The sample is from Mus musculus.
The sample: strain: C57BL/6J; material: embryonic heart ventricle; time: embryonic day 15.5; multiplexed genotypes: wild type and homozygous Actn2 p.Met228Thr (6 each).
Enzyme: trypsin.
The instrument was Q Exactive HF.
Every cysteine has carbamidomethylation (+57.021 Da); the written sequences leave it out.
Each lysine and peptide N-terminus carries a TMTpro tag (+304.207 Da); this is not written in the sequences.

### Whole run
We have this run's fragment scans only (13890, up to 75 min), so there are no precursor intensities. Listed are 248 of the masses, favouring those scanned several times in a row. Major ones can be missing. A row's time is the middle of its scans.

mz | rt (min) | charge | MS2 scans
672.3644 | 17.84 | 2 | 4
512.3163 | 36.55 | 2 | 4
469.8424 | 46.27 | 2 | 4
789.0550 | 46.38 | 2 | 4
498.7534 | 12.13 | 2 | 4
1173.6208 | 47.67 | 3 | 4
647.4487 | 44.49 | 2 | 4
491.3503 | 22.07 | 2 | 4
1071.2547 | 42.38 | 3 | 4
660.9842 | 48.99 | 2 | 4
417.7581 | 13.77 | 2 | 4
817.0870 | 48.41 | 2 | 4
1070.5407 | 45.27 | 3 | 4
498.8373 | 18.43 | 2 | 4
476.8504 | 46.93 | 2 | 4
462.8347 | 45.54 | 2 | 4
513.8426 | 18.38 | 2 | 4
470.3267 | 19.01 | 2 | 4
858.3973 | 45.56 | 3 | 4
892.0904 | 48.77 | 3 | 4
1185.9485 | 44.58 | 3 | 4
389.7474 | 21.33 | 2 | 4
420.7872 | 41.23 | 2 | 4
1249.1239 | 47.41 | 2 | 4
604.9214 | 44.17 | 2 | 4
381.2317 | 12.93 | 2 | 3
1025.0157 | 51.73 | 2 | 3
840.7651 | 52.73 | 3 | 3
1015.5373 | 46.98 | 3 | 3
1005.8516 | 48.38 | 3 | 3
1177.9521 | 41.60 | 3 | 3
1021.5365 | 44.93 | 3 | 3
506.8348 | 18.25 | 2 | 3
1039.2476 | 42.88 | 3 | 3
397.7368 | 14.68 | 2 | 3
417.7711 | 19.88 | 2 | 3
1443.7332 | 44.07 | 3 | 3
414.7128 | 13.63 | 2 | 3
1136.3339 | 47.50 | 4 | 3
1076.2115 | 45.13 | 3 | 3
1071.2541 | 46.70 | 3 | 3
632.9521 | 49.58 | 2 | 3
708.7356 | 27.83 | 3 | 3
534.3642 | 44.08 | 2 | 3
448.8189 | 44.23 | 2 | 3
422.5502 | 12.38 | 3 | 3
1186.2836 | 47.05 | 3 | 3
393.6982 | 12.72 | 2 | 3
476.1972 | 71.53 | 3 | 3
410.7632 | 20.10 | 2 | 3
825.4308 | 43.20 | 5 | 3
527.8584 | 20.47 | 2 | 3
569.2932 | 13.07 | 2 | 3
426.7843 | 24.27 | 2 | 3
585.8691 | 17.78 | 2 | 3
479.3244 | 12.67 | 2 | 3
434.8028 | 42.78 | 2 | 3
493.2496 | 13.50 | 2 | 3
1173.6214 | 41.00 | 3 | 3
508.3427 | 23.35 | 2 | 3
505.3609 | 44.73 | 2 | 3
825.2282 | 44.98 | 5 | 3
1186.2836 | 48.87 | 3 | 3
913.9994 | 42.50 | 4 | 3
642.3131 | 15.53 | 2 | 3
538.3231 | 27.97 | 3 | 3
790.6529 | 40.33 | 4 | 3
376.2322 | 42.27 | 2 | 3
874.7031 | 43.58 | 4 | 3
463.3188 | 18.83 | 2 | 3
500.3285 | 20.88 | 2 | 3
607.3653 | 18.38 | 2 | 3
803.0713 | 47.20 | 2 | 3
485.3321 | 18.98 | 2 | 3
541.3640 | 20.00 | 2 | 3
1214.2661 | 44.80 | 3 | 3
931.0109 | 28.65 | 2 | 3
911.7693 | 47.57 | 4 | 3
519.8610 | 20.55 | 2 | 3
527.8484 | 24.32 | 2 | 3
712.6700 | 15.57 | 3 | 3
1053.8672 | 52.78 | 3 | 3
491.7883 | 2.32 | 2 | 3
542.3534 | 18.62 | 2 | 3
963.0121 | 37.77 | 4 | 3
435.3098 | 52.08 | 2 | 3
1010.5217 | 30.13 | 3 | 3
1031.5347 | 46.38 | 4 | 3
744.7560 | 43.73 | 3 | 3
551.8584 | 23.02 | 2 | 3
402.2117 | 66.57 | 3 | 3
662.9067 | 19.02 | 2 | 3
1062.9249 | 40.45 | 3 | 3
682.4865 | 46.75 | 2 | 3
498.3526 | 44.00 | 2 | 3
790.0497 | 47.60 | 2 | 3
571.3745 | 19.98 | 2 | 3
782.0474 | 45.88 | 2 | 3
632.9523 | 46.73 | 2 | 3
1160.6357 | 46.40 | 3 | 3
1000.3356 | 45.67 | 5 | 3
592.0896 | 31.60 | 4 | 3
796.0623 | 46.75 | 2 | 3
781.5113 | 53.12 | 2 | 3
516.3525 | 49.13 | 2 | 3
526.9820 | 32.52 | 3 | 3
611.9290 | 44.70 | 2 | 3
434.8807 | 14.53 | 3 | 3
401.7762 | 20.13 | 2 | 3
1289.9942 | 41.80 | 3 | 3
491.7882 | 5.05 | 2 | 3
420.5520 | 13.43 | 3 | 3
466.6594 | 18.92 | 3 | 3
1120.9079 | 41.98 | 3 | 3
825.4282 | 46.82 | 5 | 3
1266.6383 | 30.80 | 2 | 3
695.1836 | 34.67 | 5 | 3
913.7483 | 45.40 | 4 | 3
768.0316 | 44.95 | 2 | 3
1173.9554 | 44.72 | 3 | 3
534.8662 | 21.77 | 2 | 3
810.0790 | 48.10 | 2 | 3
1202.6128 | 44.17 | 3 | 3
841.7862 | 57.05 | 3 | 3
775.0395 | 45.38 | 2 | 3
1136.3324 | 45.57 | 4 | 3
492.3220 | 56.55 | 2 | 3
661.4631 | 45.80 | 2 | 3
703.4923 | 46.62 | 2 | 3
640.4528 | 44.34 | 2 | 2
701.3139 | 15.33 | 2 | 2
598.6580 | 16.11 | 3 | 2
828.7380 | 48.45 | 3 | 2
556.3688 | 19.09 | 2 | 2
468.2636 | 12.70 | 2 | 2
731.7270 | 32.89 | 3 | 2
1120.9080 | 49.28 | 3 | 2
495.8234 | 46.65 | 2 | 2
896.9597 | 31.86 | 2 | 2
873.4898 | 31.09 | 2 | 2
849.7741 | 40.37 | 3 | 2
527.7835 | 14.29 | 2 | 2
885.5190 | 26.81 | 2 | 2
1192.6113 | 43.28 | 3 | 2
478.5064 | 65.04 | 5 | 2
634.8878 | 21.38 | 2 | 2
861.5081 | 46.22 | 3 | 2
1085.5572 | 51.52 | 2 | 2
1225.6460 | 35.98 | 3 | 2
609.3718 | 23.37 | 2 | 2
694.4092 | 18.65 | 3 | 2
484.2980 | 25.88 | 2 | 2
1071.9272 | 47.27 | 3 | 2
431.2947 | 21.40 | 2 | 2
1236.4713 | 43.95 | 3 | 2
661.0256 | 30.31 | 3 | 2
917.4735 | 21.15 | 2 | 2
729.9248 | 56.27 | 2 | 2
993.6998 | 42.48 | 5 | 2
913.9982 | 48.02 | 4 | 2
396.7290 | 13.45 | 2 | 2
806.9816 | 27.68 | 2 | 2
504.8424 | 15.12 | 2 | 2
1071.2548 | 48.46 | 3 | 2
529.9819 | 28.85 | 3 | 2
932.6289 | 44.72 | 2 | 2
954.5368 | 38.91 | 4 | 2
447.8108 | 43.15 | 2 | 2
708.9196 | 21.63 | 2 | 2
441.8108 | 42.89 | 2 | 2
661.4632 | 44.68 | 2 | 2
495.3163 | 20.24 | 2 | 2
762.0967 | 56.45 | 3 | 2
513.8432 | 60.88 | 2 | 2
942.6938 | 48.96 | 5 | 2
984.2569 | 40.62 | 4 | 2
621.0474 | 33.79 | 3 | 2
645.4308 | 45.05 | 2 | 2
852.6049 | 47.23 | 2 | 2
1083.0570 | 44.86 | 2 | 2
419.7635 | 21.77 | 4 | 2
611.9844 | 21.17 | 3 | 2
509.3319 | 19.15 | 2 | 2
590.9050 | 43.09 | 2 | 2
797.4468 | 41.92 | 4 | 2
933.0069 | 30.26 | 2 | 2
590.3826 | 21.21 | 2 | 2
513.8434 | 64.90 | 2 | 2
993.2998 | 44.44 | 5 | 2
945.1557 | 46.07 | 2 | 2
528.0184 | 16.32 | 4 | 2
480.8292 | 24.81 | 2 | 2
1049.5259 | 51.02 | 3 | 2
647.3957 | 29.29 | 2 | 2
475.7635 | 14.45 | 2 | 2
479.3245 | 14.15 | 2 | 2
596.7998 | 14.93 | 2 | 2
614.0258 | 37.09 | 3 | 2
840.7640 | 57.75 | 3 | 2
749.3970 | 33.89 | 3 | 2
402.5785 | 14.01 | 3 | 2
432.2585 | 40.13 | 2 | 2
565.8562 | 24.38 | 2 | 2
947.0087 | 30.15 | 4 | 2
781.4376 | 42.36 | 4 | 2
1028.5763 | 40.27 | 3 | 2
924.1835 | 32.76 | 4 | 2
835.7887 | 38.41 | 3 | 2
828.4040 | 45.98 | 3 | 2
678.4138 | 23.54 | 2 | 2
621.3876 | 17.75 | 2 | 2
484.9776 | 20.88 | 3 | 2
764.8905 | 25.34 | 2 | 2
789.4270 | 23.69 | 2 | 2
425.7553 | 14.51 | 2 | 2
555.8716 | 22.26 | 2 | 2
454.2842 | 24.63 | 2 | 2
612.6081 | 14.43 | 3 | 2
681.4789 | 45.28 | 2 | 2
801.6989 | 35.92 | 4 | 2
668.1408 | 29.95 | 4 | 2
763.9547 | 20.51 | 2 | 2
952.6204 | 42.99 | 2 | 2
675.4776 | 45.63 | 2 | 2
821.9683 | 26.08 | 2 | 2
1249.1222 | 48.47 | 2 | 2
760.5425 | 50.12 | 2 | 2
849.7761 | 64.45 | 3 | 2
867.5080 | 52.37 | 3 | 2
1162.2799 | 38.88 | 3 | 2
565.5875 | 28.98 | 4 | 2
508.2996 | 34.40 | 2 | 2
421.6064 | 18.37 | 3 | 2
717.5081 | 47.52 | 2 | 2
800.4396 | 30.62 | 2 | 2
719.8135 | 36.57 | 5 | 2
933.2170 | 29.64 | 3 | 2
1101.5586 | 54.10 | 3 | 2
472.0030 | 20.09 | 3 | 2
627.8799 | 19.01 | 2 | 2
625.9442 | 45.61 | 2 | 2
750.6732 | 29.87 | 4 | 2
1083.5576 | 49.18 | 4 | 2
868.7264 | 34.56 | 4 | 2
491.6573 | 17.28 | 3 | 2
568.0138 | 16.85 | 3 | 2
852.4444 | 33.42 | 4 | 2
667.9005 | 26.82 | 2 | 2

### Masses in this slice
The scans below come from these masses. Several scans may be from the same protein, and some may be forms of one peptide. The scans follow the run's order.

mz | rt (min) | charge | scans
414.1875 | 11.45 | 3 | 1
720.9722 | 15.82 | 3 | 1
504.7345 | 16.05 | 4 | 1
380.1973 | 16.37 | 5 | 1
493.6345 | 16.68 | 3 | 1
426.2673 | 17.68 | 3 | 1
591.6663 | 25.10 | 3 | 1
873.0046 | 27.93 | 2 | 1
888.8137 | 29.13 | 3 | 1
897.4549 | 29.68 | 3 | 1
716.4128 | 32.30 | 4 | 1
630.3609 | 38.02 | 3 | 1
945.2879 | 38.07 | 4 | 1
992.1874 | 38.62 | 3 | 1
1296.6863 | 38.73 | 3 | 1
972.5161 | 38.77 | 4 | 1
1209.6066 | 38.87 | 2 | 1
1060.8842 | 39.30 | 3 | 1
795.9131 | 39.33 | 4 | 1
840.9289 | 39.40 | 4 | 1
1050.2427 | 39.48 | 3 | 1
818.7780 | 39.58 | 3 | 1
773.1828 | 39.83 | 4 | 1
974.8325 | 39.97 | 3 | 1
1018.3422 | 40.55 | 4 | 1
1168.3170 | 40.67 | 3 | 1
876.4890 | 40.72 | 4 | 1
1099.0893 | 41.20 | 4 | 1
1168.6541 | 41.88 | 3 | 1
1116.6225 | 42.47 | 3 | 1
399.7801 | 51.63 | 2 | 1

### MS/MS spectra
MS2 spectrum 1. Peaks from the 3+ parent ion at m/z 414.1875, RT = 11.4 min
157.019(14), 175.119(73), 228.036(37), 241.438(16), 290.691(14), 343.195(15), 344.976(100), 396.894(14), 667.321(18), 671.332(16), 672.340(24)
Candidate peptides: unassigned

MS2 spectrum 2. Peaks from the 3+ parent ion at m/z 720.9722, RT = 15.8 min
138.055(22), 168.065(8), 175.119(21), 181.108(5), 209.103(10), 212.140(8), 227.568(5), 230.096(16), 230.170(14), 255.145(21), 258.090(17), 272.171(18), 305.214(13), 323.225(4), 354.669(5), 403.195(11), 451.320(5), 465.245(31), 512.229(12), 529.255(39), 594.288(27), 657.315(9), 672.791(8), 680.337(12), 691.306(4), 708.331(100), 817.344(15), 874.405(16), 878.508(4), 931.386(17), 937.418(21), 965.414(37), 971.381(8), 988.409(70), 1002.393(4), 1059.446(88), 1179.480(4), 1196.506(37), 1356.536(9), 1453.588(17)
Candidate peptides:
* CENPCHAGNCQPCPR (very strong)
Protein: Nuclear transcription factor, X-box binding-like 1 (Nfxl1, E9Q8I7)
Labelled peaks:
- y(1)+, 175.12
- int. HA-CO, 181.11
- int. HA, 209.10
- int. PC-CO, 230.10
- y(2)-NH3+, 255.15
- int. PC, 258.09
- y(2)+, 272.17
- cleaved tag, 305.21
- b(1)+, 465.25
- y(4)-NH3+, 512.23
- y(4)+, 529.26
- b(2)+, 594.29
- y(5)+, 657.32
- b(9)++, 672.79
- a(3)+, 680.34
- b(3)-NH3+, 691.31
- b(3)+, 708.33
- y(6)+, 817.34
- y(7)+, 931.39
- a(5)+, 937.42
- b(5)+, 965.41
- y(8)-NH3+, 971.38
- y(8)+, 988.41
- y(9)+, 1059.45
- y(10)-NH3+, 1179.48
- y(10)+, 1196.51
- y(11)+, 1356.54
- y(12)+, 1453.59

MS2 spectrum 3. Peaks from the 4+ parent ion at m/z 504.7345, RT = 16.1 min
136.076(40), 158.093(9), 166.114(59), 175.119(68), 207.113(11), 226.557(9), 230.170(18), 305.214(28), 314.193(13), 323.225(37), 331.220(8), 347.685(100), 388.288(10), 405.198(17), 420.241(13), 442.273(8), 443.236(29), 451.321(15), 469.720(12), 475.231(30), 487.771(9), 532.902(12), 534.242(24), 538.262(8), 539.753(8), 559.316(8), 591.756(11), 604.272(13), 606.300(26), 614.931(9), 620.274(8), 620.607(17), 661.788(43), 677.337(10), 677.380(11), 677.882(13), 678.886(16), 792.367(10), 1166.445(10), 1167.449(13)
Candidate peptides:
* DREEDEEDAYERR (very strong)
Protein: RNA-binding protein 25 (Rbm25, B2RY56)
Labelled peaks:
- imm Y, 136.08
- y(1)-NH3+, 158.09
- y(2)++, 166.11
- y(1)+, 175.12
- cleaved tag, 305.21
- y(2)-NH3+, 314.19
- y(2)+, 331.22
- y(5)++, 347.69
- y(6)++, 405.20
- b(1)+, 420.24
- y(3)-NH3+, 443.24
- y(7)++, 469.72
- b(5)++, 475.23
- y(12)+++, 532.90
- y(8)++, 534.24
- b(6)++, 539.75
- b(2)-NH3+, 559.32
- y(9)++, 591.76
- b(7)++, 604.27
- y(4)-NH3+, 606.30
- b(8)++, 661.79
- y(5)-NH3+, 677.34
- y(6)-NH3+, 792.37

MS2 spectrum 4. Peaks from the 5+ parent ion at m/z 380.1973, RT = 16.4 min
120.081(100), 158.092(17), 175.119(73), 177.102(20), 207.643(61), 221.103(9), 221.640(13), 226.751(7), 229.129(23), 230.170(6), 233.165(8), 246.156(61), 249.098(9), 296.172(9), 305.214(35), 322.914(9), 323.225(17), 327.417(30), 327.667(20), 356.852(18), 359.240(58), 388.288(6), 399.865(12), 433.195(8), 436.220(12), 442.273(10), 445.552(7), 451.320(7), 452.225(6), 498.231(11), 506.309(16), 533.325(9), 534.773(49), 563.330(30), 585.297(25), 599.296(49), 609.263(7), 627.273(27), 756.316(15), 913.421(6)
Candidate peptides:
* HEERPDEHGFIAR (very strong)
Protein: Heat shock protein beta-6 (Hspb6, Q5EBG6)
Labelled peaks:
- imm F, 120.08
- y(1)-NH3+, 158.09
- y(1)+, 175.12
- b(1)++, 221.64
- y(2)-NH3+, 229.13
- y(2)+, 246.16
- cleaved tag, 305.21
- b(6)+++, 356.85
- y(3)+, 359.24
- b(7)+++, 399.87
- b(1)+, 442.27
- b(8)+++, 445.55
- int. ERPD, 498.23
- y(4)+, 506.31
- b(6)++, 534.77
- y(5)+, 563.33
- b(7)++, 599.30

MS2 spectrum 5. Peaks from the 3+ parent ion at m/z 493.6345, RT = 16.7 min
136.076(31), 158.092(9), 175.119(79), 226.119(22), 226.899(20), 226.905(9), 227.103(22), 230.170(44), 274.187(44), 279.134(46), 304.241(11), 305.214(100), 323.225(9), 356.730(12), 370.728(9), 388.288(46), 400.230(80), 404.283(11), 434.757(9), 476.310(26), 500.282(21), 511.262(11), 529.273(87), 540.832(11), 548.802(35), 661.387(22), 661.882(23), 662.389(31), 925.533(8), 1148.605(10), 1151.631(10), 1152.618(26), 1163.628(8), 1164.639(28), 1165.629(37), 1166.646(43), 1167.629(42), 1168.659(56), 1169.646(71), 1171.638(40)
Candidate peptides:
* NQKPEVR (moderate)
Protein: Large ribosomal subunit protein eL24 (Rpl24, Q8BP67), if the peptide is right
Labelled peaks:
- y(1)-NH3+, 158.09
- y(1)+, 175.12
- y(2)+, 274.19
- cleaved tag, 305.21
- y(4)+, 500.28

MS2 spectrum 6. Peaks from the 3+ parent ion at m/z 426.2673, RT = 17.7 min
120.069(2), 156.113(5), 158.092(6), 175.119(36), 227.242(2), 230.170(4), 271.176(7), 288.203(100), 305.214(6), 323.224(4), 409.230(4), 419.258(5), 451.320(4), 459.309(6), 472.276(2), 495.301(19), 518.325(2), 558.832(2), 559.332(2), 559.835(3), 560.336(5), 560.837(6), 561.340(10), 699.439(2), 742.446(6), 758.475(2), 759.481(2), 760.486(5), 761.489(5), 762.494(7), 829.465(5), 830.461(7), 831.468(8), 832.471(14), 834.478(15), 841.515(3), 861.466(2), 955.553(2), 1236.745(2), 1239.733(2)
Candidate peptides:
* AAAIASSLIR (weak)
Protein: Fibroblast growth factor 12 (Fgf12, P61329) (or a close relative), if the peptide is right
Labelled peaks:
- y(1)-NH3+, 158.09
- y(1)+, 175.12
- y(2)-NH3+, 271.18
- y(2)+, 288.20
- cleaved tag, 305.21
- b(3)+, 518.33
- y(7)-NH3+, 742.45
- y(7)+, 759.48

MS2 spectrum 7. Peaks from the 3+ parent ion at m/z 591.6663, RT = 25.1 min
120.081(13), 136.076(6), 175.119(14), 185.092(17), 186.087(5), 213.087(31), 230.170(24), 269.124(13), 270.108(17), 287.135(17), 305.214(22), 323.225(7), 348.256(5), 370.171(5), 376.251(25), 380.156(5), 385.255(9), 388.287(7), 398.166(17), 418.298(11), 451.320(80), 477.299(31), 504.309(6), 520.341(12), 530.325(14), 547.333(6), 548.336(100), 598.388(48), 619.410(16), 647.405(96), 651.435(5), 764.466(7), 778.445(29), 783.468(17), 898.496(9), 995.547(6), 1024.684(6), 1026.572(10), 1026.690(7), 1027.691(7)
Candidate peptides:
* ATAVMPDGQFK (very strong)
Protein: Peroxiredoxin-1 (Prdx1, P35700)
Labelled peaks:
- imm F, 120.08
- int. PD-CO, 185.09
- int. GQ, 186.09
- int. PD, 213.09
- int. PDG, 270.11
- cleaved tag, 305.21
- a(1)+, 348.26
- b(1)+, 376.25
- int. PDGQ, 398.17
- y(1)+, 451.32
- b(2)+, 477.30
- a(3)+, 520.34
- b(3)-H2O+, 530.33
- b(3)+, 548.34
- y(2)+, 598.39
- a(4)+, 619.41
- b(4)+, 647.41
- b(5)+, 778.45
- y(4)+, 783.47
- y(5)+, 898.50
- y(6)+, 995.55

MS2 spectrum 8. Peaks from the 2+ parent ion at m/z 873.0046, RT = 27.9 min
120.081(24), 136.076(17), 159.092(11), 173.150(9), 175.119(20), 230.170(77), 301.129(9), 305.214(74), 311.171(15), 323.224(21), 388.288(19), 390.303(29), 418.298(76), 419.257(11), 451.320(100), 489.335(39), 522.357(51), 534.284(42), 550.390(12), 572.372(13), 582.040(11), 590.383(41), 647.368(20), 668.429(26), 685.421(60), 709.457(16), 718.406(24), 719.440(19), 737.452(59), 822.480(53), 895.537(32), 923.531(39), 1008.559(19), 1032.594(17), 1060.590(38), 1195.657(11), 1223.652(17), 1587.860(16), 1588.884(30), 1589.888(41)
Candidate peptides:
* LATFWHYAK (very strong)
Protein: ATP synthase F(0) complex subunit g, mitochondrial (Atp5mg, Q9CPQ8)
Labelled peaks:
- imm F, 120.08
- imm Y, 136.08
- imm W, 159.09
- int. HY, 301.13
- cleaved tag, 305.21
- a(1)+, 390.30
- b(1)+, 418.30
- y(1)+, 451.32
- b(2)+, 489.34
- y(2)+, 522.36
- b(3)-H2O+, 572.37
- b(3)+, 590.38
- y(3)+, 685.42
- a(4)+, 709.46
- b(4)-H2O+, 719.44
- b(4)+, 737.45
- y(4)+, 822.48
- a(5)+, 895.54
- b(5)+, 923.53
- y(5)+, 1008.56
- a(6)+, 1032.59
- b(6)+, 1060.59
- a(7)+, 1195.66
- b(7)+, 1223.65

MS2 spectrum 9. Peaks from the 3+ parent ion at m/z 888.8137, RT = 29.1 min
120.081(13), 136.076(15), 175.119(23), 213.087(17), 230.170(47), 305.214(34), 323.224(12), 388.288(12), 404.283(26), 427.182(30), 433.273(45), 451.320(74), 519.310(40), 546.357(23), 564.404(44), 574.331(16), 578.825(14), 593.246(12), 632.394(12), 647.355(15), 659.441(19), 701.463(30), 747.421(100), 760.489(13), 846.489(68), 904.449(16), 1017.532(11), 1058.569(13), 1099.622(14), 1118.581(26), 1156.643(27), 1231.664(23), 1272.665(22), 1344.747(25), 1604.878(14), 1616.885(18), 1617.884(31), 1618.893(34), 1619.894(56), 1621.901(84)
Candidate peptides:
* VDIDVPDVDVHGPDWHLK (very strong)
Protein: AHNAK nucleoprotein (Ahnak, E9Q616)
Labelled peaks:
- int. PD, 213.09
- cleaved tag, 305.21
- b(1)+, 404.28
- int. DVPD, 427.18
- y(1)+, 451.32
- b(2)+, 519.31
- y(2)+, 564.40
- y(7)++, 578.83
- b(3)+, 632.39
- y(8)++, 647.36
- y(3)+, 701.46
- b(4)+, 747.42
- b(5)+, 846.49
- b(7)+, 1058.57
- y(6)+, 1099.62
- y(7)+, 1156.64
- b(9)+, 1272.67

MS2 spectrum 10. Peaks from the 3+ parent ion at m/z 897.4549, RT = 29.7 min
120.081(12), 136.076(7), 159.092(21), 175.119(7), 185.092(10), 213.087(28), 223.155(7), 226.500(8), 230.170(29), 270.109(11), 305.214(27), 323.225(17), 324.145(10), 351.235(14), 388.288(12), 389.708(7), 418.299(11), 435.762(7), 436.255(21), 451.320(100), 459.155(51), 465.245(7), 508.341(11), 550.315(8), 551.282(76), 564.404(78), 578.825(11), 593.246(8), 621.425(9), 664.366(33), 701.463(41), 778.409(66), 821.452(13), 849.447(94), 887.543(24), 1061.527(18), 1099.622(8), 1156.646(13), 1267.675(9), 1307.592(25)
Candidate peptides:
* MDINAPDMDVQGPDWHLK (very strong)
Protein: AHNAK nucleoprotein (Ahnak, E9Q616)
Labelled peaks:
- imm W, 159.09
- int. PD-CO, 185.09
- int. PD, 213.09
- int. GPD, 270.11
- cleaved tag, 305.21
- int. WH, 324.15
- y(3)++, 351.24
- y(4)-NH3++, 435.76
- b(1)+, 436.26
- y(1)+, 451.32
- int. PDMD, 459.16
- y(6)++, 550.32
- b(2)+, 551.28
- y(2)+, 564.40
- y(7)++, 578.83
- b(3)+, 664.37
- y(3)+, 701.46
- b(4)+, 778.41
- a(5)+, 821.45
- b(5)+, 849.45
- y(4)+, 887.54
- b(7)+, 1061.53
- y(6)+, 1099.62
- y(7)+, 1156.65
- y(8)-NH3+, 1267.68
- b(9)+, 1307.59

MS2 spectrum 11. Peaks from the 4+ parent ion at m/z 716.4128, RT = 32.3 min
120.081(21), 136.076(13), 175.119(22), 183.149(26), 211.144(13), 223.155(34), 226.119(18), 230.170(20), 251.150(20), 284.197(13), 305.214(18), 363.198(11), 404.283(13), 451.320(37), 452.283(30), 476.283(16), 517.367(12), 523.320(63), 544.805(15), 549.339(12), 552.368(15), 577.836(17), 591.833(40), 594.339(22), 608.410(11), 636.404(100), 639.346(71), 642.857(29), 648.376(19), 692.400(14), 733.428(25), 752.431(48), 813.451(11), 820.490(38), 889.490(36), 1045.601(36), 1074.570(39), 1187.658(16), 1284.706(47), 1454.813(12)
Candidate peptides:
* FALPSPQHILGLPIGQHIYLSTR (very strong)
Protein: NADH-cytochrome b5 reductase 3 (Cyb5r3, Q9DCN2)
Labelled peaks:
- imm F, 120.08
- imm Y, 136.08
- y(1)+, 175.12
- int. LP-CO, 183.15
- int. LP, 211.14
- int. HI-CO, 223.16
- int. PQ, 226.12
- int. HI, 251.15
- int. ILG, 284.20
- cleaved tag, 305.21
- y(3)+, 363.20
- b(1)+, 452.28
- y(4)+, 476.28
- b(2)+, 523.32
- b(8)++, 591.83
- a(3)+, 608.41
- b(3)+, 636.40
- y(5)+, 639.35
- y(11)++, 642.86
- b(9)++, 648.38
- b(11)++, 733.43
- y(6)+, 752.43
- b(5)+, 820.49
- y(7)+, 889.49
- b(7)+, 1045.60
- y(9)+, 1074.57
- y(10)+, 1187.66
- y(11)+, 1284.71
- y(13)+, 1454.81

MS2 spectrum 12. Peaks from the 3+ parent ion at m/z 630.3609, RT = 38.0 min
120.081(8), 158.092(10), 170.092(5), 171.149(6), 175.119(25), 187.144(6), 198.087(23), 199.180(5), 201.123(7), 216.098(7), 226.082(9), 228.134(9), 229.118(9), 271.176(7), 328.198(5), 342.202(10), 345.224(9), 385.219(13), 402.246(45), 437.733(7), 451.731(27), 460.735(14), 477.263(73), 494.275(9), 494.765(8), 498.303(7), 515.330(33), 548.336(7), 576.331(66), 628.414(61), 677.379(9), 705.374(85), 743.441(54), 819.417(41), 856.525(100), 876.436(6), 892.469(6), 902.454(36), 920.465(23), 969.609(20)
Candidate peptides:
* GDVENTILDILGGLR (very strong)
Protein: GMP reductase 1 (Gmpr, Q9DCZ1)
Labelled peaks:
- y(1)-NH3+, 158.09
- y(1)+, 175.12
- int. NT-H2O, 198.09
- int. VE-CO, 201.12
- int. NT, 216.10
- int. LGG, 228.13
- int. VE, 229.12
- y(2)-NH3+, 271.18
- y(3)-NH3+, 328.20
- int. ILD, 342.20
- y(3)+, 345.22
- y(4)-NH3+, 385.22
- y(4)+, 402.25
- b(2)+, 477.26
- y(5)-NH3+, 498.30
- y(5)+, 515.33
- a(3)+, 548.34
- b(3)+, 576.33
- y(6)+, 628.41
- a(4)+, 677.38
- b(4)+, 705.37
- y(7)+, 743.44
- b(5)+, 819.42
- y(8)+, 856.53
- a(6)+, 892.47
- b(6)-H2O+, 902.45
- b(6)+, 920.47
- y(9)+, 969.61

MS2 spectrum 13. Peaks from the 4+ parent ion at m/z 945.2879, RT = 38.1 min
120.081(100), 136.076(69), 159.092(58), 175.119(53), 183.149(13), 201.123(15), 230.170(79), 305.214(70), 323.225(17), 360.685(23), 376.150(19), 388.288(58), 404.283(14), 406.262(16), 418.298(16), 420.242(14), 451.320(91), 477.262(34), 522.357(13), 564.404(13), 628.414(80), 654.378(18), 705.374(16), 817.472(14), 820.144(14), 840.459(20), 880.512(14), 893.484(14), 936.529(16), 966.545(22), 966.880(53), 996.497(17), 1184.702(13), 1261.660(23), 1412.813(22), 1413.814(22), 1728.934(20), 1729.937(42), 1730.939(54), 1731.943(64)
Candidate peptides:
* GDVENTILDILGGLRSTCTYVGAAKLK at M+1 (weak)
Protein: GMP reductase 1 (Gmpr, Q9DCZ1), if the peptide is right
Labelled peaks:
- imm Y, 136.08
- cleaved tag, 305.21
- y(1)+, 451.32
- b(2)+, 477.26
- y(2)+, 564.40
- b(4)+, 705.37
- b(9)+, 1261.66

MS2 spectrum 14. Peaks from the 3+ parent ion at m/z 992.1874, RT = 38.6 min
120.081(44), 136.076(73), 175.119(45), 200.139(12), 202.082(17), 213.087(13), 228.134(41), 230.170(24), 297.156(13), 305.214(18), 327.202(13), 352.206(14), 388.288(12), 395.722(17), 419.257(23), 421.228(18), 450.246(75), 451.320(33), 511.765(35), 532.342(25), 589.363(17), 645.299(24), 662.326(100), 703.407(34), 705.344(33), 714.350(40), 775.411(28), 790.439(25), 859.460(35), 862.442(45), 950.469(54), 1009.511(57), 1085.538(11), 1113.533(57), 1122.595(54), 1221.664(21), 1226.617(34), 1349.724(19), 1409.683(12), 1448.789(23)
Candidate peptides:
* NLGNSCYLNSVVQVLFSIPDFQR (very strong)
Protein: Ubiquitin carboxyl-terminal hydrolase 5 (Usp5, P56399)
Labelled peaks:
- imm F, 120.08
- imm Y, 136.08
- y(1)+, 175.12
- int. LN-CO, 200.14
- int. NS, 202.08
- int. PD, 213.09
- int. LN, 228.13
- cleaved tag, 305.21
- int. VVQ, 327.20
- b(1)+, 419.26
- y(3)+, 450.25
- b(2)+, 532.34
- b(3)+, 589.36
- y(5)-NH3+, 645.30
- y(5)+, 662.33
- b(4)+, 703.41
- y(6)+, 775.41
- b(5)+, 790.44
- y(7)+, 862.44
- b(6)+, 950.47
- y(8)+, 1009.51
- a(7)+, 1085.54
- b(7)+, 1113.53
- y(9)+, 1122.60
- y(10)+, 1221.66
- b(8)+, 1226.62
- y(11)+, 1349.72
- b(10)-H2O+, 1409.68
- y(12)+, 1448.79

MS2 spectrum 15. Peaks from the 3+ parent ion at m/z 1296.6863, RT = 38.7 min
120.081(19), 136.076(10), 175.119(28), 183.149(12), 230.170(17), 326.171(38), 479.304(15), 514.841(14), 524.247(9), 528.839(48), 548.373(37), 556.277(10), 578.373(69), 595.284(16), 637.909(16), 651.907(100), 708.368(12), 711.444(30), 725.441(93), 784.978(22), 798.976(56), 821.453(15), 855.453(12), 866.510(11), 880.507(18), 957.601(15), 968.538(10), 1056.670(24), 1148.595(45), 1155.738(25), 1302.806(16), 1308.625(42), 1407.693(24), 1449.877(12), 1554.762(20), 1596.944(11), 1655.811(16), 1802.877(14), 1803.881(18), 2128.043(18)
Candidate peptides:
* GKYVVFFFYPLDFTFVCPTEIIAFSDR at M+1 (strong)
Protein: Peroxiredoxin-1 (Prdx1, P35700)
Labelled peaks:
- imm F, 120.08
- imm Y, 136.08
- y(1)+, 175.12
- int. PLD, 326.17
- b(3)++, 479.30
- y(4)+, 524.25
- b(4)++, 528.84
- b(5)++, 578.37
- y(5)+, 595.28
- b(6)++, 651.91
- y(6)+, 708.37
- b(7)++, 725.44
- b(8)++, 798.98
- y(7)+, 821.45
- b(9)++, 880.51
- b(3)+, 957.60
- b(4)+, 1056.67
- y(10)+, 1148.60
- b(5)+, 1155.74
- b(6)+, 1302.81
- y(11)+, 1308.63
- y(12)+, 1407.69
- b(7)+, 1449.88
- y(13)+, 1554.76
- b(8)+, 1596.94
- y(14)+, 1655.81
- y(15)+, 1802.88
- y(15)+ M+1, 1803.88
- y(18)+, 2128.04

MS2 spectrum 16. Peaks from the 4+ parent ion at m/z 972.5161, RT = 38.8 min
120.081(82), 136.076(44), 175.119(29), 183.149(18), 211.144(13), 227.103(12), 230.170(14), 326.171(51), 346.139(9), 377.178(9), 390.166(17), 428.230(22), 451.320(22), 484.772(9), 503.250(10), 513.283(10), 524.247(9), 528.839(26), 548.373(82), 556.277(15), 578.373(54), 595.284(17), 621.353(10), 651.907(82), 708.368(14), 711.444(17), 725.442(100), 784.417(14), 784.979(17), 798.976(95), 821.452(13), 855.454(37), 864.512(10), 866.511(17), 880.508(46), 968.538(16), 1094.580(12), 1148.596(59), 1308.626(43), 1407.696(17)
Candidate peptides:
* GKYVVFFFYPLDFTFVCPTEIIAFSDR (very strong)
Protein: Peroxiredoxin-1 (Prdx1, P35700)
Labelled peaks:
- imm F, 120.08
- imm Y, 136.08
- y(1)+, 175.12
- int. PL-CO, 183.15
- int. PL, 211.14
- int. PLD, 326.17
- y(3)+, 377.18
- y(4)+, 524.25
- b(4)++, 528.84
- b(5)++, 578.37
- y(5)+, 595.28
- b(6)++, 651.91
- y(6)+, 708.37
- b(7)++, 725.44
- b(8)++, 798.98
- y(7)+, 821.45
- b(9)++, 880.51
- y(10)+, 1148.60
- y(11)+, 1308.63
- y(12)+, 1407.70

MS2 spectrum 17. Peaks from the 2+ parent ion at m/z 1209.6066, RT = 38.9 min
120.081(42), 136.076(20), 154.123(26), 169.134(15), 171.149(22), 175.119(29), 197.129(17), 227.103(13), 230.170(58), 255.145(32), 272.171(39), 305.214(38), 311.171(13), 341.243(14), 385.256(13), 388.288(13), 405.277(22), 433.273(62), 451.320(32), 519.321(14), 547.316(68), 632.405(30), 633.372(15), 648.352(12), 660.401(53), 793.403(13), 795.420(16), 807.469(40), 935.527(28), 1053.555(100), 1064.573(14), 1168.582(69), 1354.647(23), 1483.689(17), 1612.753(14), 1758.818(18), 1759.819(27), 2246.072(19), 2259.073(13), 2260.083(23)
Candidate peptides:
* QNLFQEADDFLCTFLPR (very strong)
Protein: Proteasome activator complex subunit 2 (Psme2, P97372)
Labelled peaks:
- imm F, 120.08
- y(1)+, 175.12
- y(2)-NH3+, 255.15
- y(2)+, 272.17
- cleaved tag, 305.21
- y(3)+, 385.26
- a(1)+, 405.28
- b(1)+, 433.27
- a(2)+, 519.32
- b(2)+, 547.32
- a(3)+, 632.41
- y(5)+, 633.37
- b(3)+, 660.40
- y(6)+, 793.40
- b(4)+, 807.47
- b(5)+, 935.53
- y(8)+, 1053.56
- b(6)+, 1064.57
- y(9)+, 1168.58
- y(11)+, 1354.65
- y(12)+, 1483.69
- y(14)+, 1758.82
- y(14)+ M+1, 1759.82

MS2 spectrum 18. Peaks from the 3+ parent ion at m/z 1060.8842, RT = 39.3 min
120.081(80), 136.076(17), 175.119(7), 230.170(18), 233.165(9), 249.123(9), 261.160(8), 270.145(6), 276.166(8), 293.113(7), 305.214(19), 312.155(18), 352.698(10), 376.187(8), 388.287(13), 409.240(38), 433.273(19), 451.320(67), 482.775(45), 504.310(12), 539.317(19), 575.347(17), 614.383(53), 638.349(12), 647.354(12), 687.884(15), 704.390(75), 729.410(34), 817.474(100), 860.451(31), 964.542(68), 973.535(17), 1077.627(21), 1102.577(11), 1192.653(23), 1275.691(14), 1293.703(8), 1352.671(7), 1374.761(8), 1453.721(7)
Candidate peptides:
* QAAELFLDTVSTFTSYELMDYK (very strong)
Protein: 26S proteasome non-ATPase regulatory subunit 6 (Psmd6, Q99JI4)
Labelled peaks:
- imm F, 120.08
- imm Y, 136.08
- int. LF-CO, 233.17
- int. TF, 249.12
- int. LF, 261.16
- int. YE, 293.11
- cleaved tag, 305.21
- int. FLD, 376.19
- b(1)+, 433.27
- y(1)+, 451.32
- b(2)+, 504.31
- b(3)+, 575.35
- y(2)+, 614.38
- b(4)+, 704.39
- y(3)+, 729.41
- b(5)+, 817.47
- y(4)+, 860.45
- b(6)+, 964.54
- y(5)+, 973.54
- b(7)+, 1077.63
- y(6)+, 1102.58
- b(8)+, 1192.65
- b(9)-H2O+, 1275.69
- b(9)+, 1293.70
- y(8)+, 1352.67
- b(10)-H2O+, 1374.76
- y(9)+, 1453.72

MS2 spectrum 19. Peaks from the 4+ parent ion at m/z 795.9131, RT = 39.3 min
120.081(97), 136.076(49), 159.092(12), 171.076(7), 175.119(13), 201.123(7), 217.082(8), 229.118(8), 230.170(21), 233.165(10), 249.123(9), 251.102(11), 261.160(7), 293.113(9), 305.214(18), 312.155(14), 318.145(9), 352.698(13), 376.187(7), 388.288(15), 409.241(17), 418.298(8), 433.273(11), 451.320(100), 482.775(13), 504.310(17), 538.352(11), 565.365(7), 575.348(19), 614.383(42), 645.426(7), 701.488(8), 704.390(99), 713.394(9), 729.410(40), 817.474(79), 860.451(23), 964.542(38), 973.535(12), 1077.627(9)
The same neutral mass as scan 18, in a different charge state and at about the same time. Recurring here: scan 18's b(5)+, b(6)+, b(7)+, y(1)+, y(2)+, y(3)+, y(4)+ and y(5)+.
Candidate peptides:
* QAAELFLDTVSTFTSYELMDYK (very strong)
Protein: 26S proteasome non-ATPase regulatory subunit 6 (Psmd6, Q99JI4)
Labelled peaks:
- imm F, 120.08
- imm Y, 136.08
- int. TV, 201.12
- int. DT, 217.08
- int. LD, 229.12
- int. LF-CO, 233.17
- int. TF, 249.12
- int. SY, 251.10
- int. LF, 261.16
- int. YE, 293.11
- cleaved tag, 305.21
- int. FLD, 376.19
- b(1)+, 433.27
- y(1)+, 451.32
- b(2)+, 504.31
- b(3)+, 575.35
- y(2)+, 614.38
- b(4)+, 704.39
- y(3)+, 729.41
- b(5)+, 817.47
- y(4)+, 860.45
- b(6)+, 964.54
- y(5)+, 973.54
- b(7)+, 1077.63

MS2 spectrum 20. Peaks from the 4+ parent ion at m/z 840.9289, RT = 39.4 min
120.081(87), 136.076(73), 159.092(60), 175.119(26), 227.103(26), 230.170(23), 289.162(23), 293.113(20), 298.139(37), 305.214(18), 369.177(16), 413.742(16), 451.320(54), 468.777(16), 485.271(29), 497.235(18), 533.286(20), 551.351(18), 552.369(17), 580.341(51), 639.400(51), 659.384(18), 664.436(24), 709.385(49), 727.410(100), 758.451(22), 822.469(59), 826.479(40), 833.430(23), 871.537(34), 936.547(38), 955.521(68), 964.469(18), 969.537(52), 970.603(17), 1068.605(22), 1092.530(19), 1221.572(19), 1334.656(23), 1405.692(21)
Candidate peptides:
* GFAFVEYEVPEAAQLALEQMNSVMLGGR (strong)
Protein: Poly(U)-binding-splicing factor PUF60 (Puf60, Q3UEB3)
Labelled peaks:
- imm F, 120.08
- imm Y, 136.08
- y(1)+, 175.12
- int. PE, 227.10
- y(3)+, 289.16
- int. EY, 293.11
- int. PEA, 298.14
- cleaved tag, 305.21
- int. PEAA, 369.18
- int. PEAAQ, 497.24
- y(5)+, 533.29
- b(3)+, 580.34
- b(4)+, 727.41
- b(5)+, 826.48
- y(8)+, 833.43
- b(6)+, 955.52
- y(9)+, 964.47
- y(10)+, 1092.53
- y(11)+, 1221.57
- y(12)+, 1334.66
- y(13)+, 1405.69
Further peaks fit a co-eluting peptide: AAFDIFVLGAEDGCISTK (3+), giving y(1)+ 451.32, y(2)+ 552.37, y(3)+ 639.40, b(4)+ 709.39, b(5)+ 822.47, b(6)+ 969.54, b(7)+ 1068.61

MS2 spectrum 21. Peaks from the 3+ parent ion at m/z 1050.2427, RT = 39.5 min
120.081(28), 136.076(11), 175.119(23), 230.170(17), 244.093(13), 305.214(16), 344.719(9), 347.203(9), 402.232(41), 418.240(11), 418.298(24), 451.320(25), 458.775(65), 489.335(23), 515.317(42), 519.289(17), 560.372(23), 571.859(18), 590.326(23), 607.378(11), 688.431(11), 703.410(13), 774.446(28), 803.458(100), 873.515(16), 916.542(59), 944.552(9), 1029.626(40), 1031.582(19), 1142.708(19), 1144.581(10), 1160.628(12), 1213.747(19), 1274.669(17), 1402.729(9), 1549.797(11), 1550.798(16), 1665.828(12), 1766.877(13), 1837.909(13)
Candidate peptides:
* IAAQDLLLAVATDFQNESAVALATAATR (very strong)
Protein: Importin-9 (Ipo9, Q91YE6)
Labelled peaks:
- imm F, 120.08
- y(1)+, 175.12
- int. QD, 244.09
- cleaved tag, 305.21
- y(3)+, 347.20
- y(4)+, 418.24
- b(1)+, 418.30
- b(2)+, 489.34
- y(5)+, 519.29
- b(3)+, 560.37
- y(6)+, 590.33
- b(4)+, 688.43
- y(7)+, 703.41
- y(8)+, 774.45
- b(5)+, 803.46
- y(9)+, 873.52
- b(6)+, 916.54
- y(10)+, 944.55
- b(7)+, 1029.63
- y(11)+, 1031.58
- b(8)+, 1142.71
- y(12)+, 1160.63
- b(9)+, 1213.75
- y(13)+, 1274.67
- y(14)+, 1402.73
- y(15)+, 1549.80
- y(15)+ M+1, 1550.80

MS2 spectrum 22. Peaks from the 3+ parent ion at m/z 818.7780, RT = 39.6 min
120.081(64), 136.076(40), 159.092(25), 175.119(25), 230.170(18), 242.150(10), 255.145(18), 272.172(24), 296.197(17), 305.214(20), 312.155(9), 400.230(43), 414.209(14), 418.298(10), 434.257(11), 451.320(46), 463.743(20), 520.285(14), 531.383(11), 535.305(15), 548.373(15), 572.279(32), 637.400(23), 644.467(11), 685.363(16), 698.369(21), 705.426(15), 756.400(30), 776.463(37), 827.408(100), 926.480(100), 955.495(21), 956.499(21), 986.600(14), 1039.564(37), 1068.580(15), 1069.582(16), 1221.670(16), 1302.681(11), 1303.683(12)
Candidate peptides:
* ETYEVLLSFIQAALGDQPR (very strong)
Protein: U5 small nuclear ribonucleoprotein 200 kDa helicase (Snrnp200, Q6P4T2)
Labelled peaks:
- imm F, 120.08
- imm Y, 136.08
- y(1)+, 175.12
- int. IQ, 242.15
- y(2)-NH3+, 255.15
- y(2)+, 272.17
- cleaved tag, 305.21
- y(3)+, 400.23
- b(1)+, 434.26
- b(2)+, 535.31
- y(5)+, 572.28
- y(6)+, 685.36
- b(3)+, 698.37
- y(7)+, 756.40
- b(4)+, 827.41
- b(5)+, 926.48
- y(9)+, 955.50
- y(9)+ M+1, 956.50
- b(6)+, 1039.56
- y(10)+, 1068.58
- y(10)+ M+1, 1069.58
- b(8)-H2O+, 1221.67
- y(12)+, 1302.68
- y(12)+ M+1, 1303.68

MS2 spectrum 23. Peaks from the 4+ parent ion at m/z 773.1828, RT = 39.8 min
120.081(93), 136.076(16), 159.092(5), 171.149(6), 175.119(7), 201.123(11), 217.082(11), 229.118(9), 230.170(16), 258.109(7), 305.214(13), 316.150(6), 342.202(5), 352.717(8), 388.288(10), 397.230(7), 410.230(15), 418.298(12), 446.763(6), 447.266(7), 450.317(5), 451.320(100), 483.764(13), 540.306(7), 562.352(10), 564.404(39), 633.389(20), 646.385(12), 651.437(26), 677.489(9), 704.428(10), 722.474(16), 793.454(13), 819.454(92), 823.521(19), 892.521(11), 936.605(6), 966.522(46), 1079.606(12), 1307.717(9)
Candidate peptides:
* LGSAADFLLDISETDLSTLTASIK (very strong)
Protein: Filamin-B (Flnb, Q80X90)
Labelled peaks:
- imm F, 120.08
- int. IS, 201.12
- int. SE, 217.08
- int. LD, 229.12
- int. AAD, 258.11
- cleaved tag, 305.21
- int. DIS, 316.15
- int. LLD, 342.20
- b(1)+, 418.30
- y(1)+, 451.32
- b(3)+, 562.35
- y(2)+, 564.40
- b(4)+, 633.39
- y(3)+, 651.44
- b(5)+, 704.43
- y(4)+, 722.47
- b(6)+, 819.45
- y(5)+, 823.52
- y(6)+, 936.61
- b(7)+, 966.52
- b(8)+, 1079.61
- b(10)+, 1307.72

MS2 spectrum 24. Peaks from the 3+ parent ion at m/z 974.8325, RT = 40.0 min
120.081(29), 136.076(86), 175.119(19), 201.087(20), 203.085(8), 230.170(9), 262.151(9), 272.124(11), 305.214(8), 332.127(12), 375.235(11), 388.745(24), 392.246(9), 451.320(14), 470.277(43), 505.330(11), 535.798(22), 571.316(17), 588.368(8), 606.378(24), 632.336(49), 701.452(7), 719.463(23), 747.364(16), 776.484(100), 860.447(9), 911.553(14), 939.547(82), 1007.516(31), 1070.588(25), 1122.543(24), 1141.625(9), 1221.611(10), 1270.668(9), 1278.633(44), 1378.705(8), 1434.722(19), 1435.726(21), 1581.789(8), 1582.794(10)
Candidate peptides:
* SLTLGYMAEAFGVGVDFIDQELSR (very strong)
Protein: 26S proteasome non-ATPase regulatory subunit 6 (Psmd6, Q99JI4)
Labelled peaks:
- imm F, 120.08
- imm Y, 136.08
- y(1)+, 175.12
- int. AE, 201.09
- int. MA, 203.09
- y(2)+, 262.15
- int. AEA, 272.12
- cleaved tag, 305.21
- int. MAE, 332.13
- y(3)+, 375.24
- b(1)+, 392.25
- b(2)+, 505.33
- b(3)-H2O+, 588.37
- b(3)+, 606.38
- y(5)+, 632.34
- b(4)-H2O+, 701.45
- b(4)+, 719.46
- y(6)+, 747.36
- b(5)+, 776.48
- y(7)+, 860.45
- a(6)+, 911.55
- b(6)+, 939.55
- y(8)+, 1007.52
- b(7)+, 1070.59
- y(9)+, 1122.54
- b(8)+, 1141.63
- y(10)+, 1221.61
- b(9)+, 1270.67
- y(11)+, 1278.63
- y(13)+, 1434.72
- y(13)+ M+1, 1435.73
- y(14)+, 1581.79
- y(14)+ M+1, 1582.79

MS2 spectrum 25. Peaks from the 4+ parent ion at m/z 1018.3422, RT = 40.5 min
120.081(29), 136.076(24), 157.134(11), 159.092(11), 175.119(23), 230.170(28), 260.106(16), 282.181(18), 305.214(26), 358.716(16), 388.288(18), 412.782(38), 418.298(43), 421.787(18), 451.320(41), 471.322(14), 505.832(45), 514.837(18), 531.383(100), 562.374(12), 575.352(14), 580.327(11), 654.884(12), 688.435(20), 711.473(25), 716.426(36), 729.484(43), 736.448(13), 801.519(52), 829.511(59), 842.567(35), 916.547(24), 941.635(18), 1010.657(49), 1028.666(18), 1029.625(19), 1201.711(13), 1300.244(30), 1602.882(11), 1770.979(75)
Candidate peptides:
* LIPTLVSIMQAPADKIPAGLCATAIDILTTVVR (very strong)
Protein: Importin-9 (Ipo9, Q91YE6)
Labelled peaks:
- y(1)+, 175.12
- int. MQ, 260.11
- int. IPA, 282.18
- cleaved tag, 305.21
- b(1)+, 418.30
- b(2)+, 531.38
- y(5)+, 575.35
- y(6)+, 688.44
- b(4)-H2O+, 711.47
- int. PADK, 716.43
- b(4)+, 729.48
- y(7)+, 801.52
- int. PADKI, 829.51
- b(5)+, 842.57
- y(8)+, 916.55
- b(6)+, 941.64
- b(7)-H2O+, 1010.66
- b(7)+, 1028.67
- y(9)+, 1029.63
- y(11)+, 1201.71
- y(22)++, 1300.24
- y(15)+, 1602.88
- y(17)+, 1770.98

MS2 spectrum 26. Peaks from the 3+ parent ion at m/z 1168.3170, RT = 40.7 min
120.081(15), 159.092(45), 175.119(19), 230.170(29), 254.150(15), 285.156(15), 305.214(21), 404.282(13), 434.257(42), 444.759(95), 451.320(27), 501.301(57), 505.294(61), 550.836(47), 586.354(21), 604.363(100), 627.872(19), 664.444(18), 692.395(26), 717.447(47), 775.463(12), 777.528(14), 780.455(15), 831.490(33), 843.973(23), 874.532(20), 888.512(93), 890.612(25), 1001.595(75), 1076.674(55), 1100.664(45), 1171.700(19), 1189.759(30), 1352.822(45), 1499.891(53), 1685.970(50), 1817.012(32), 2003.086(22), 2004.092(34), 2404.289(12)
Candidate peptides:
* EAVLNGLVATEVWMWFYIGEIIGKR (very strong)
Protein: ATP synthase F(0) complex subunit g, mitochondrial (Atp5mg, Q9CPQ8)
Labelled peaks:
- imm F, 120.08
- imm W, 159.09
- y(1)+, 175.12
- int. LNG, 285.16
- cleaved tag, 305.21
- b(1)+, 434.26
- b(2)+, 505.29
- b(3)-H2O+, 586.35
- b(3)+, 604.36
- y(3)+, 664.44
- b(4)+, 717.45
- y(4)+, 777.53
- b(5)+, 831.49
- b(6)+, 888.51
- y(5)+, 890.61
- b(7)+, 1001.60
- y(7)+, 1076.67
- b(8)+, 1100.66
- b(9)+, 1171.70
- y(8)+, 1189.76
- y(9)+, 1352.82
- y(10)+, 1499.89
- y(11)+, 1685.97
- y(12)+, 1817.01
- y(13)+, 2003.09
- y(13)+ M+1, 2004.09

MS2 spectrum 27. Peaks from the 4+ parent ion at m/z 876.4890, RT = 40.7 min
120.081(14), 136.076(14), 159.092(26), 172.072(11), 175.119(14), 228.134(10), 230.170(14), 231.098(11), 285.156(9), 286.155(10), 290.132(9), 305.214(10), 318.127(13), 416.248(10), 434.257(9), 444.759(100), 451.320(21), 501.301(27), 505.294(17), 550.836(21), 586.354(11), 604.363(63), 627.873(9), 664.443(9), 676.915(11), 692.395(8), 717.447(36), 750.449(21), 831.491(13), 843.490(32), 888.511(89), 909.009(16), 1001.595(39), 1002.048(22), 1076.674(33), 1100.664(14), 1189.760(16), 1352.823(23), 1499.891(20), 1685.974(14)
Same neutral mass as scan 26, at another charge and at about the same time. Shared peaks include scan 26's b(8)+, y(1)+, y(3)+, y(7)+, y(8)+, y(9)+, y(10)+ and y(11)+.
Candidate peptides:
* EAVLNGLVATEVWMWFYIGEIIGKR (very strong)
Protein: ATP synthase F(0) complex subunit g, mitochondrial (Atp5mg, Q9CPQ8)
Labelled peaks:
- imm F, 120.08
- imm Y, 136.08
- imm W, 159.09
- int. NG, 172.07
- y(1)+, 175.12
- int. LN, 228.13
- int. TE, 231.10
- int. LNG, 285.16
- int. VW, 286.16
- int. WM-CO, 290.13
- cleaved tag, 305.21
- int. WM, 318.13
- b(1)+, 434.26
- b(2)+, 505.29
- b(3)-H2O+, 586.35
- b(3)+, 604.36
- y(3)+, 664.44
- y(9)++, 676.92
- b(4)+, 717.45
- y(10)++, 750.45
- b(5)+, 831.49
- y(11)++, 843.49
- b(6)+, 888.51
- y(12)++, 909.01
- b(7)+, 1001.60
- y(13)++, 1002.05
- y(7)+, 1076.67
- b(8)+, 1100.66
- y(8)+, 1189.76
- y(9)+, 1352.82
- y(10)+, 1499.89
- y(11)+, 1685.97

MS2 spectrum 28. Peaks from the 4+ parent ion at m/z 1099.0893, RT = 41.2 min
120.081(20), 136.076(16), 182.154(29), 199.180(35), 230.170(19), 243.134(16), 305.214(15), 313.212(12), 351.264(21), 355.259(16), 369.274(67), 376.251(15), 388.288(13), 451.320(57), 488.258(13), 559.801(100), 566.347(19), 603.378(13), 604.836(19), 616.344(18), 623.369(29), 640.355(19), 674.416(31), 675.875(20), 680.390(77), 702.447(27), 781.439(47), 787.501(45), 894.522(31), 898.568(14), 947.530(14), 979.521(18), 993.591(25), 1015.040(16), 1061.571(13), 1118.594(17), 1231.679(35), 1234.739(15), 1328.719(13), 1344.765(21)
Candidate peptides:
* ALNALCNGLIEELNQALETFEQDPAVGAIVLTGGDK at M+1 (strong)
Protein: Enoyl-CoA hydratase, mitochondrial (Echs1, Q8BH95)
Labelled peaks:
- imm F, 120.08
- int. IE, 243.13
- cleaved tag, 305.21
- b(1)+, 376.25
- y(1)+, 451.32
- y(2)+, 566.35
- b(3)+, 603.38
- y(3)+, 623.37
- b(4)+, 674.42
- y(4)+, 680.39
- y(5)+, 781.44
- b(5)+, 787.50
- y(6)+, 894.52
- b(6)+, 947.53
- y(7)+, 993.59
- b(7)+, 1061.57
- b(8)+, 1118.59
- b(9)+, 1231.68
- y(10)+, 1234.74
- b(10)+, 1344.77

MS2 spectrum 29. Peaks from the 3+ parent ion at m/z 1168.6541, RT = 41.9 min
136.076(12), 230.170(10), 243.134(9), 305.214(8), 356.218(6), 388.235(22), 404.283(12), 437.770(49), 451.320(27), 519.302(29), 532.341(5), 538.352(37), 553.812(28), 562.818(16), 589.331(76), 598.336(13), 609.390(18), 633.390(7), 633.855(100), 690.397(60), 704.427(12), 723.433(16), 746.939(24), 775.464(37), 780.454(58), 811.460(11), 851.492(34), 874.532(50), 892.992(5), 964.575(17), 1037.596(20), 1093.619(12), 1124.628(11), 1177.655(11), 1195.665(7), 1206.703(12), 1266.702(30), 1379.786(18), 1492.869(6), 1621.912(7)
Candidate peptides:
* VGATAAVYSAAILEYLTAEVLELAGNASK (very strong)
Protein: Histone H2A.Z (H2az1, P0C0S6) (or a close relative)
Labelled peaks:
- imm Y, 136.08
- int. LE, 243.13
- cleaved tag, 305.21
- int. ILE, 356.22
- b(1)+, 404.28
- y(1)+, 451.32
- b(3)+, 532.34
- y(2)+, 538.35
- y(3)+, 609.39
- b(4)+, 633.39
- b(5)+, 704.43
- y(4)+, 723.43
- b(6)+, 775.46
- y(5)+, 780.45
- y(6)+, 851.49
- b(7)+, 874.53
- y(7)+, 964.58
- b(8)+, 1037.60
- y(8)+, 1093.62
- b(9)+, 1124.63
- b(10)-H2O+, 1177.66
- b(10)+, 1195.67
- y(9)+, 1206.70
- b(11)+, 1266.70
- b(12)+, 1379.79
- b(13)+, 1492.87
- b(14)+, 1621.91

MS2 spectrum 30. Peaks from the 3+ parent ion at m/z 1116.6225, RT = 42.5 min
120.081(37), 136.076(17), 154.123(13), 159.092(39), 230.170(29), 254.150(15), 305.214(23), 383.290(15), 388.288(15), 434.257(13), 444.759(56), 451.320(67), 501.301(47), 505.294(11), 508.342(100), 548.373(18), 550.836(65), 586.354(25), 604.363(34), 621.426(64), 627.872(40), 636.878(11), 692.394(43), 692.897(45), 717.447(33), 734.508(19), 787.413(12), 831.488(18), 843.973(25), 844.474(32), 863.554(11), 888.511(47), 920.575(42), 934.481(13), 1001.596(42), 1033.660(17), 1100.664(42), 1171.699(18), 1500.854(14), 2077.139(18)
Candidate peptides:
* EAVLNGLVATEVWMWFYIGEIIGK at M+1 (very strong)
Protein: ATP synthase F(0) complex subunit g, mitochondrial (Atp5mg, Q9CPQ8)
Labelled peaks:
- imm F, 120.08
- imm Y, 136.08
- imm W, 159.09
- cleaved tag, 305.21
- b(1)+, 434.26
- y(1)+, 451.32
- b(2)+, 505.29
- y(2)+, 508.34
- b(3)-H2O+, 586.35
- b(3)+, 604.36
- y(3)+, 621.43
- b(4)+, 717.45
- y(4)+, 734.51
- b(5)+, 831.49
- y(5)+, 863.55
- b(6)+, 888.51
- y(6)+, 920.58
- b(7)+, 1001.60
- y(7)+, 1033.66
- b(8)+, 1100.66
- b(9)+, 1171.70
- b(12)+, 1500.85

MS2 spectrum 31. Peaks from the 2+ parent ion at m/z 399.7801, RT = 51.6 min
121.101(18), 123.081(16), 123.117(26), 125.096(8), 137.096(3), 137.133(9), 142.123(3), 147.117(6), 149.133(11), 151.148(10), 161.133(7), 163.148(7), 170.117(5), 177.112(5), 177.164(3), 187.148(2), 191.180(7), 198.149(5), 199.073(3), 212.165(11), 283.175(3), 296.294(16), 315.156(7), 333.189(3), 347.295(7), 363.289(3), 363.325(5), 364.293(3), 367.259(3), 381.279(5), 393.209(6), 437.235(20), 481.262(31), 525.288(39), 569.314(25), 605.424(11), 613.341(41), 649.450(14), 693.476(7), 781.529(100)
Candidate peptides: no confident match

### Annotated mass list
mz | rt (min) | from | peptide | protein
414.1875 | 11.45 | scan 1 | no label | -
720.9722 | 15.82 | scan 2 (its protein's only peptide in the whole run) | CENPCHAGNCQPCPR | Nfxl1 (rests on one peptide)
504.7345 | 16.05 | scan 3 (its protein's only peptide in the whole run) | DREEDEEDAYERR | Rbm25 (rests on one peptide)
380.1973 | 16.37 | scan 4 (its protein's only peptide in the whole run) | HEERPDEHGFIAR | Hspb6 (rests on one peptide)
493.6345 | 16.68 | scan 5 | NQKPEVR (uncertain) | Rpl24, if the peptide is right
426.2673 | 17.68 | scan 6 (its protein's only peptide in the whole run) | AAAIASSLIR (uncertain) | Fgf12 (or a close relative), if the peptide is right (rests on one peptide)
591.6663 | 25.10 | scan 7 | ATAVMPDGQFK | Prdx1
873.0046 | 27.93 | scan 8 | LATFWHYAK | Atp5mg
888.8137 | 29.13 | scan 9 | VDIDVPDVDVHGPDWHLK | Ahnak
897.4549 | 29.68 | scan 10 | MDINAPDMDVQGPDWHLK | Ahnak
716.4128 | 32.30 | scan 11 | FALPSPQHILGLPIGQHIYLSTR | Cyb5r3
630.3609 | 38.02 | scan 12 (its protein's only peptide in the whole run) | GDVENTILDILGGLR | Gmpr (rests on one peptide)
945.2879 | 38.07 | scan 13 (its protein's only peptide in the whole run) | GDVENTILDILGGLRSTCTYVGAAKLK at M+1 (uncertain) | Gmpr, if the peptide is right (rests on one peptide)
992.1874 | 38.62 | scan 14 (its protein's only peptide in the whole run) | NLGNSCYLNSVVQVLFSIPDFQR | Usp5 (rests on one peptide)
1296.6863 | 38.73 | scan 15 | GKYVVFFFYPLDFTFVCPTEIIAFSDR at M+1 | Prdx1
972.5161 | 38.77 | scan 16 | GKYVVFFFYPLDFTFVCPTEIIAFSDR | Prdx1
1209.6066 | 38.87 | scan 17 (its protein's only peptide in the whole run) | QNLFQEADDFLCTFLPR | Psme2 (rests on one peptide)
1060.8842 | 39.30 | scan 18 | QAAELFLDTVSTFTSYELMDYK | Psmd6
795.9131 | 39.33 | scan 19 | QAAELFLDTVSTFTSYELMDYK | Psmd6
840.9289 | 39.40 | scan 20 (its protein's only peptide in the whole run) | GFAFVEYEVPEAAQLALEQMNSVMLGGR | Puf60 (rests on one peptide)
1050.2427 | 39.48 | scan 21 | IAAQDLLLAVATDFQNESAVALATAATR | Ipo9
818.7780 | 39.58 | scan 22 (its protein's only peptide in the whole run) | ETYEVLLSFIQAALGDQPR | Snrnp200 (rests on one peptide)
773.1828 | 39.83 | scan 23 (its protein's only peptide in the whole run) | LGSAADFLLDISETDLSTLTASIK | Flnb (rests on one peptide)
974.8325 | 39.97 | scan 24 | SLTLGYMAEAFGVGVDFIDQELSR | Psmd6
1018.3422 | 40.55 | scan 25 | LIPTLVSIMQAPADKIPAGLCATAIDILTTVVR | Ipo9
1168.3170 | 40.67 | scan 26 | EAVLNGLVATEVWMWFYIGEIIGKR | Atp5mg
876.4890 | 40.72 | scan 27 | EAVLNGLVATEVWMWFYIGEIIGKR | Atp5mg
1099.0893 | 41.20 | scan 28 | ALNALCNGLIEELNQALETFEQDPAVGAIVLTGGDK at M+1 | Echs1
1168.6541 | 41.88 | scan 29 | VGATAAVYSAAILEYLTAEVLELAGNASK | H2az1 (or a close relative)
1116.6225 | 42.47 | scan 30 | EAVLNGLVATEVWMWFYIGEIIGK at M+1 | Atp5mg
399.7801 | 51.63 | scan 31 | no label | -

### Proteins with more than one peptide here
- Scans 7, 15 and 16: 2 peptides of Peroxiredoxin-1 (Prdx1, P35700). These scans cover residues 17-27 and 36-62 of its 199 residues.
- Scans 8, 26, 27 and 30: 3 peptides of ATP synthase F(0) complex subunit g, mitochondrial (Atp5mg, Q9CPQ8). These scans cover residues 27-35 and 72-96 of its 103 residues.
- Scans 9 and 10: 2 peptides of AHNAK nucleoprotein (Ahnak, E9Q616). These scans cover residues 1359-1376 and 2606-2623 of its 5656 residues.
- Scans 18, 19 and 24: 2 peptides of 26S proteasome non-ATPase regulatory subunit 6 (Psmd6, Q99JI4). These scans cover residues 196-217 and 313-336 of its 389 residues.
- Scans 21 and 25: 2 peptides of Importin-9 (Ipo9, Q91YE6). These scans cover residues 400-427 and 647-679 of its 1041 residues.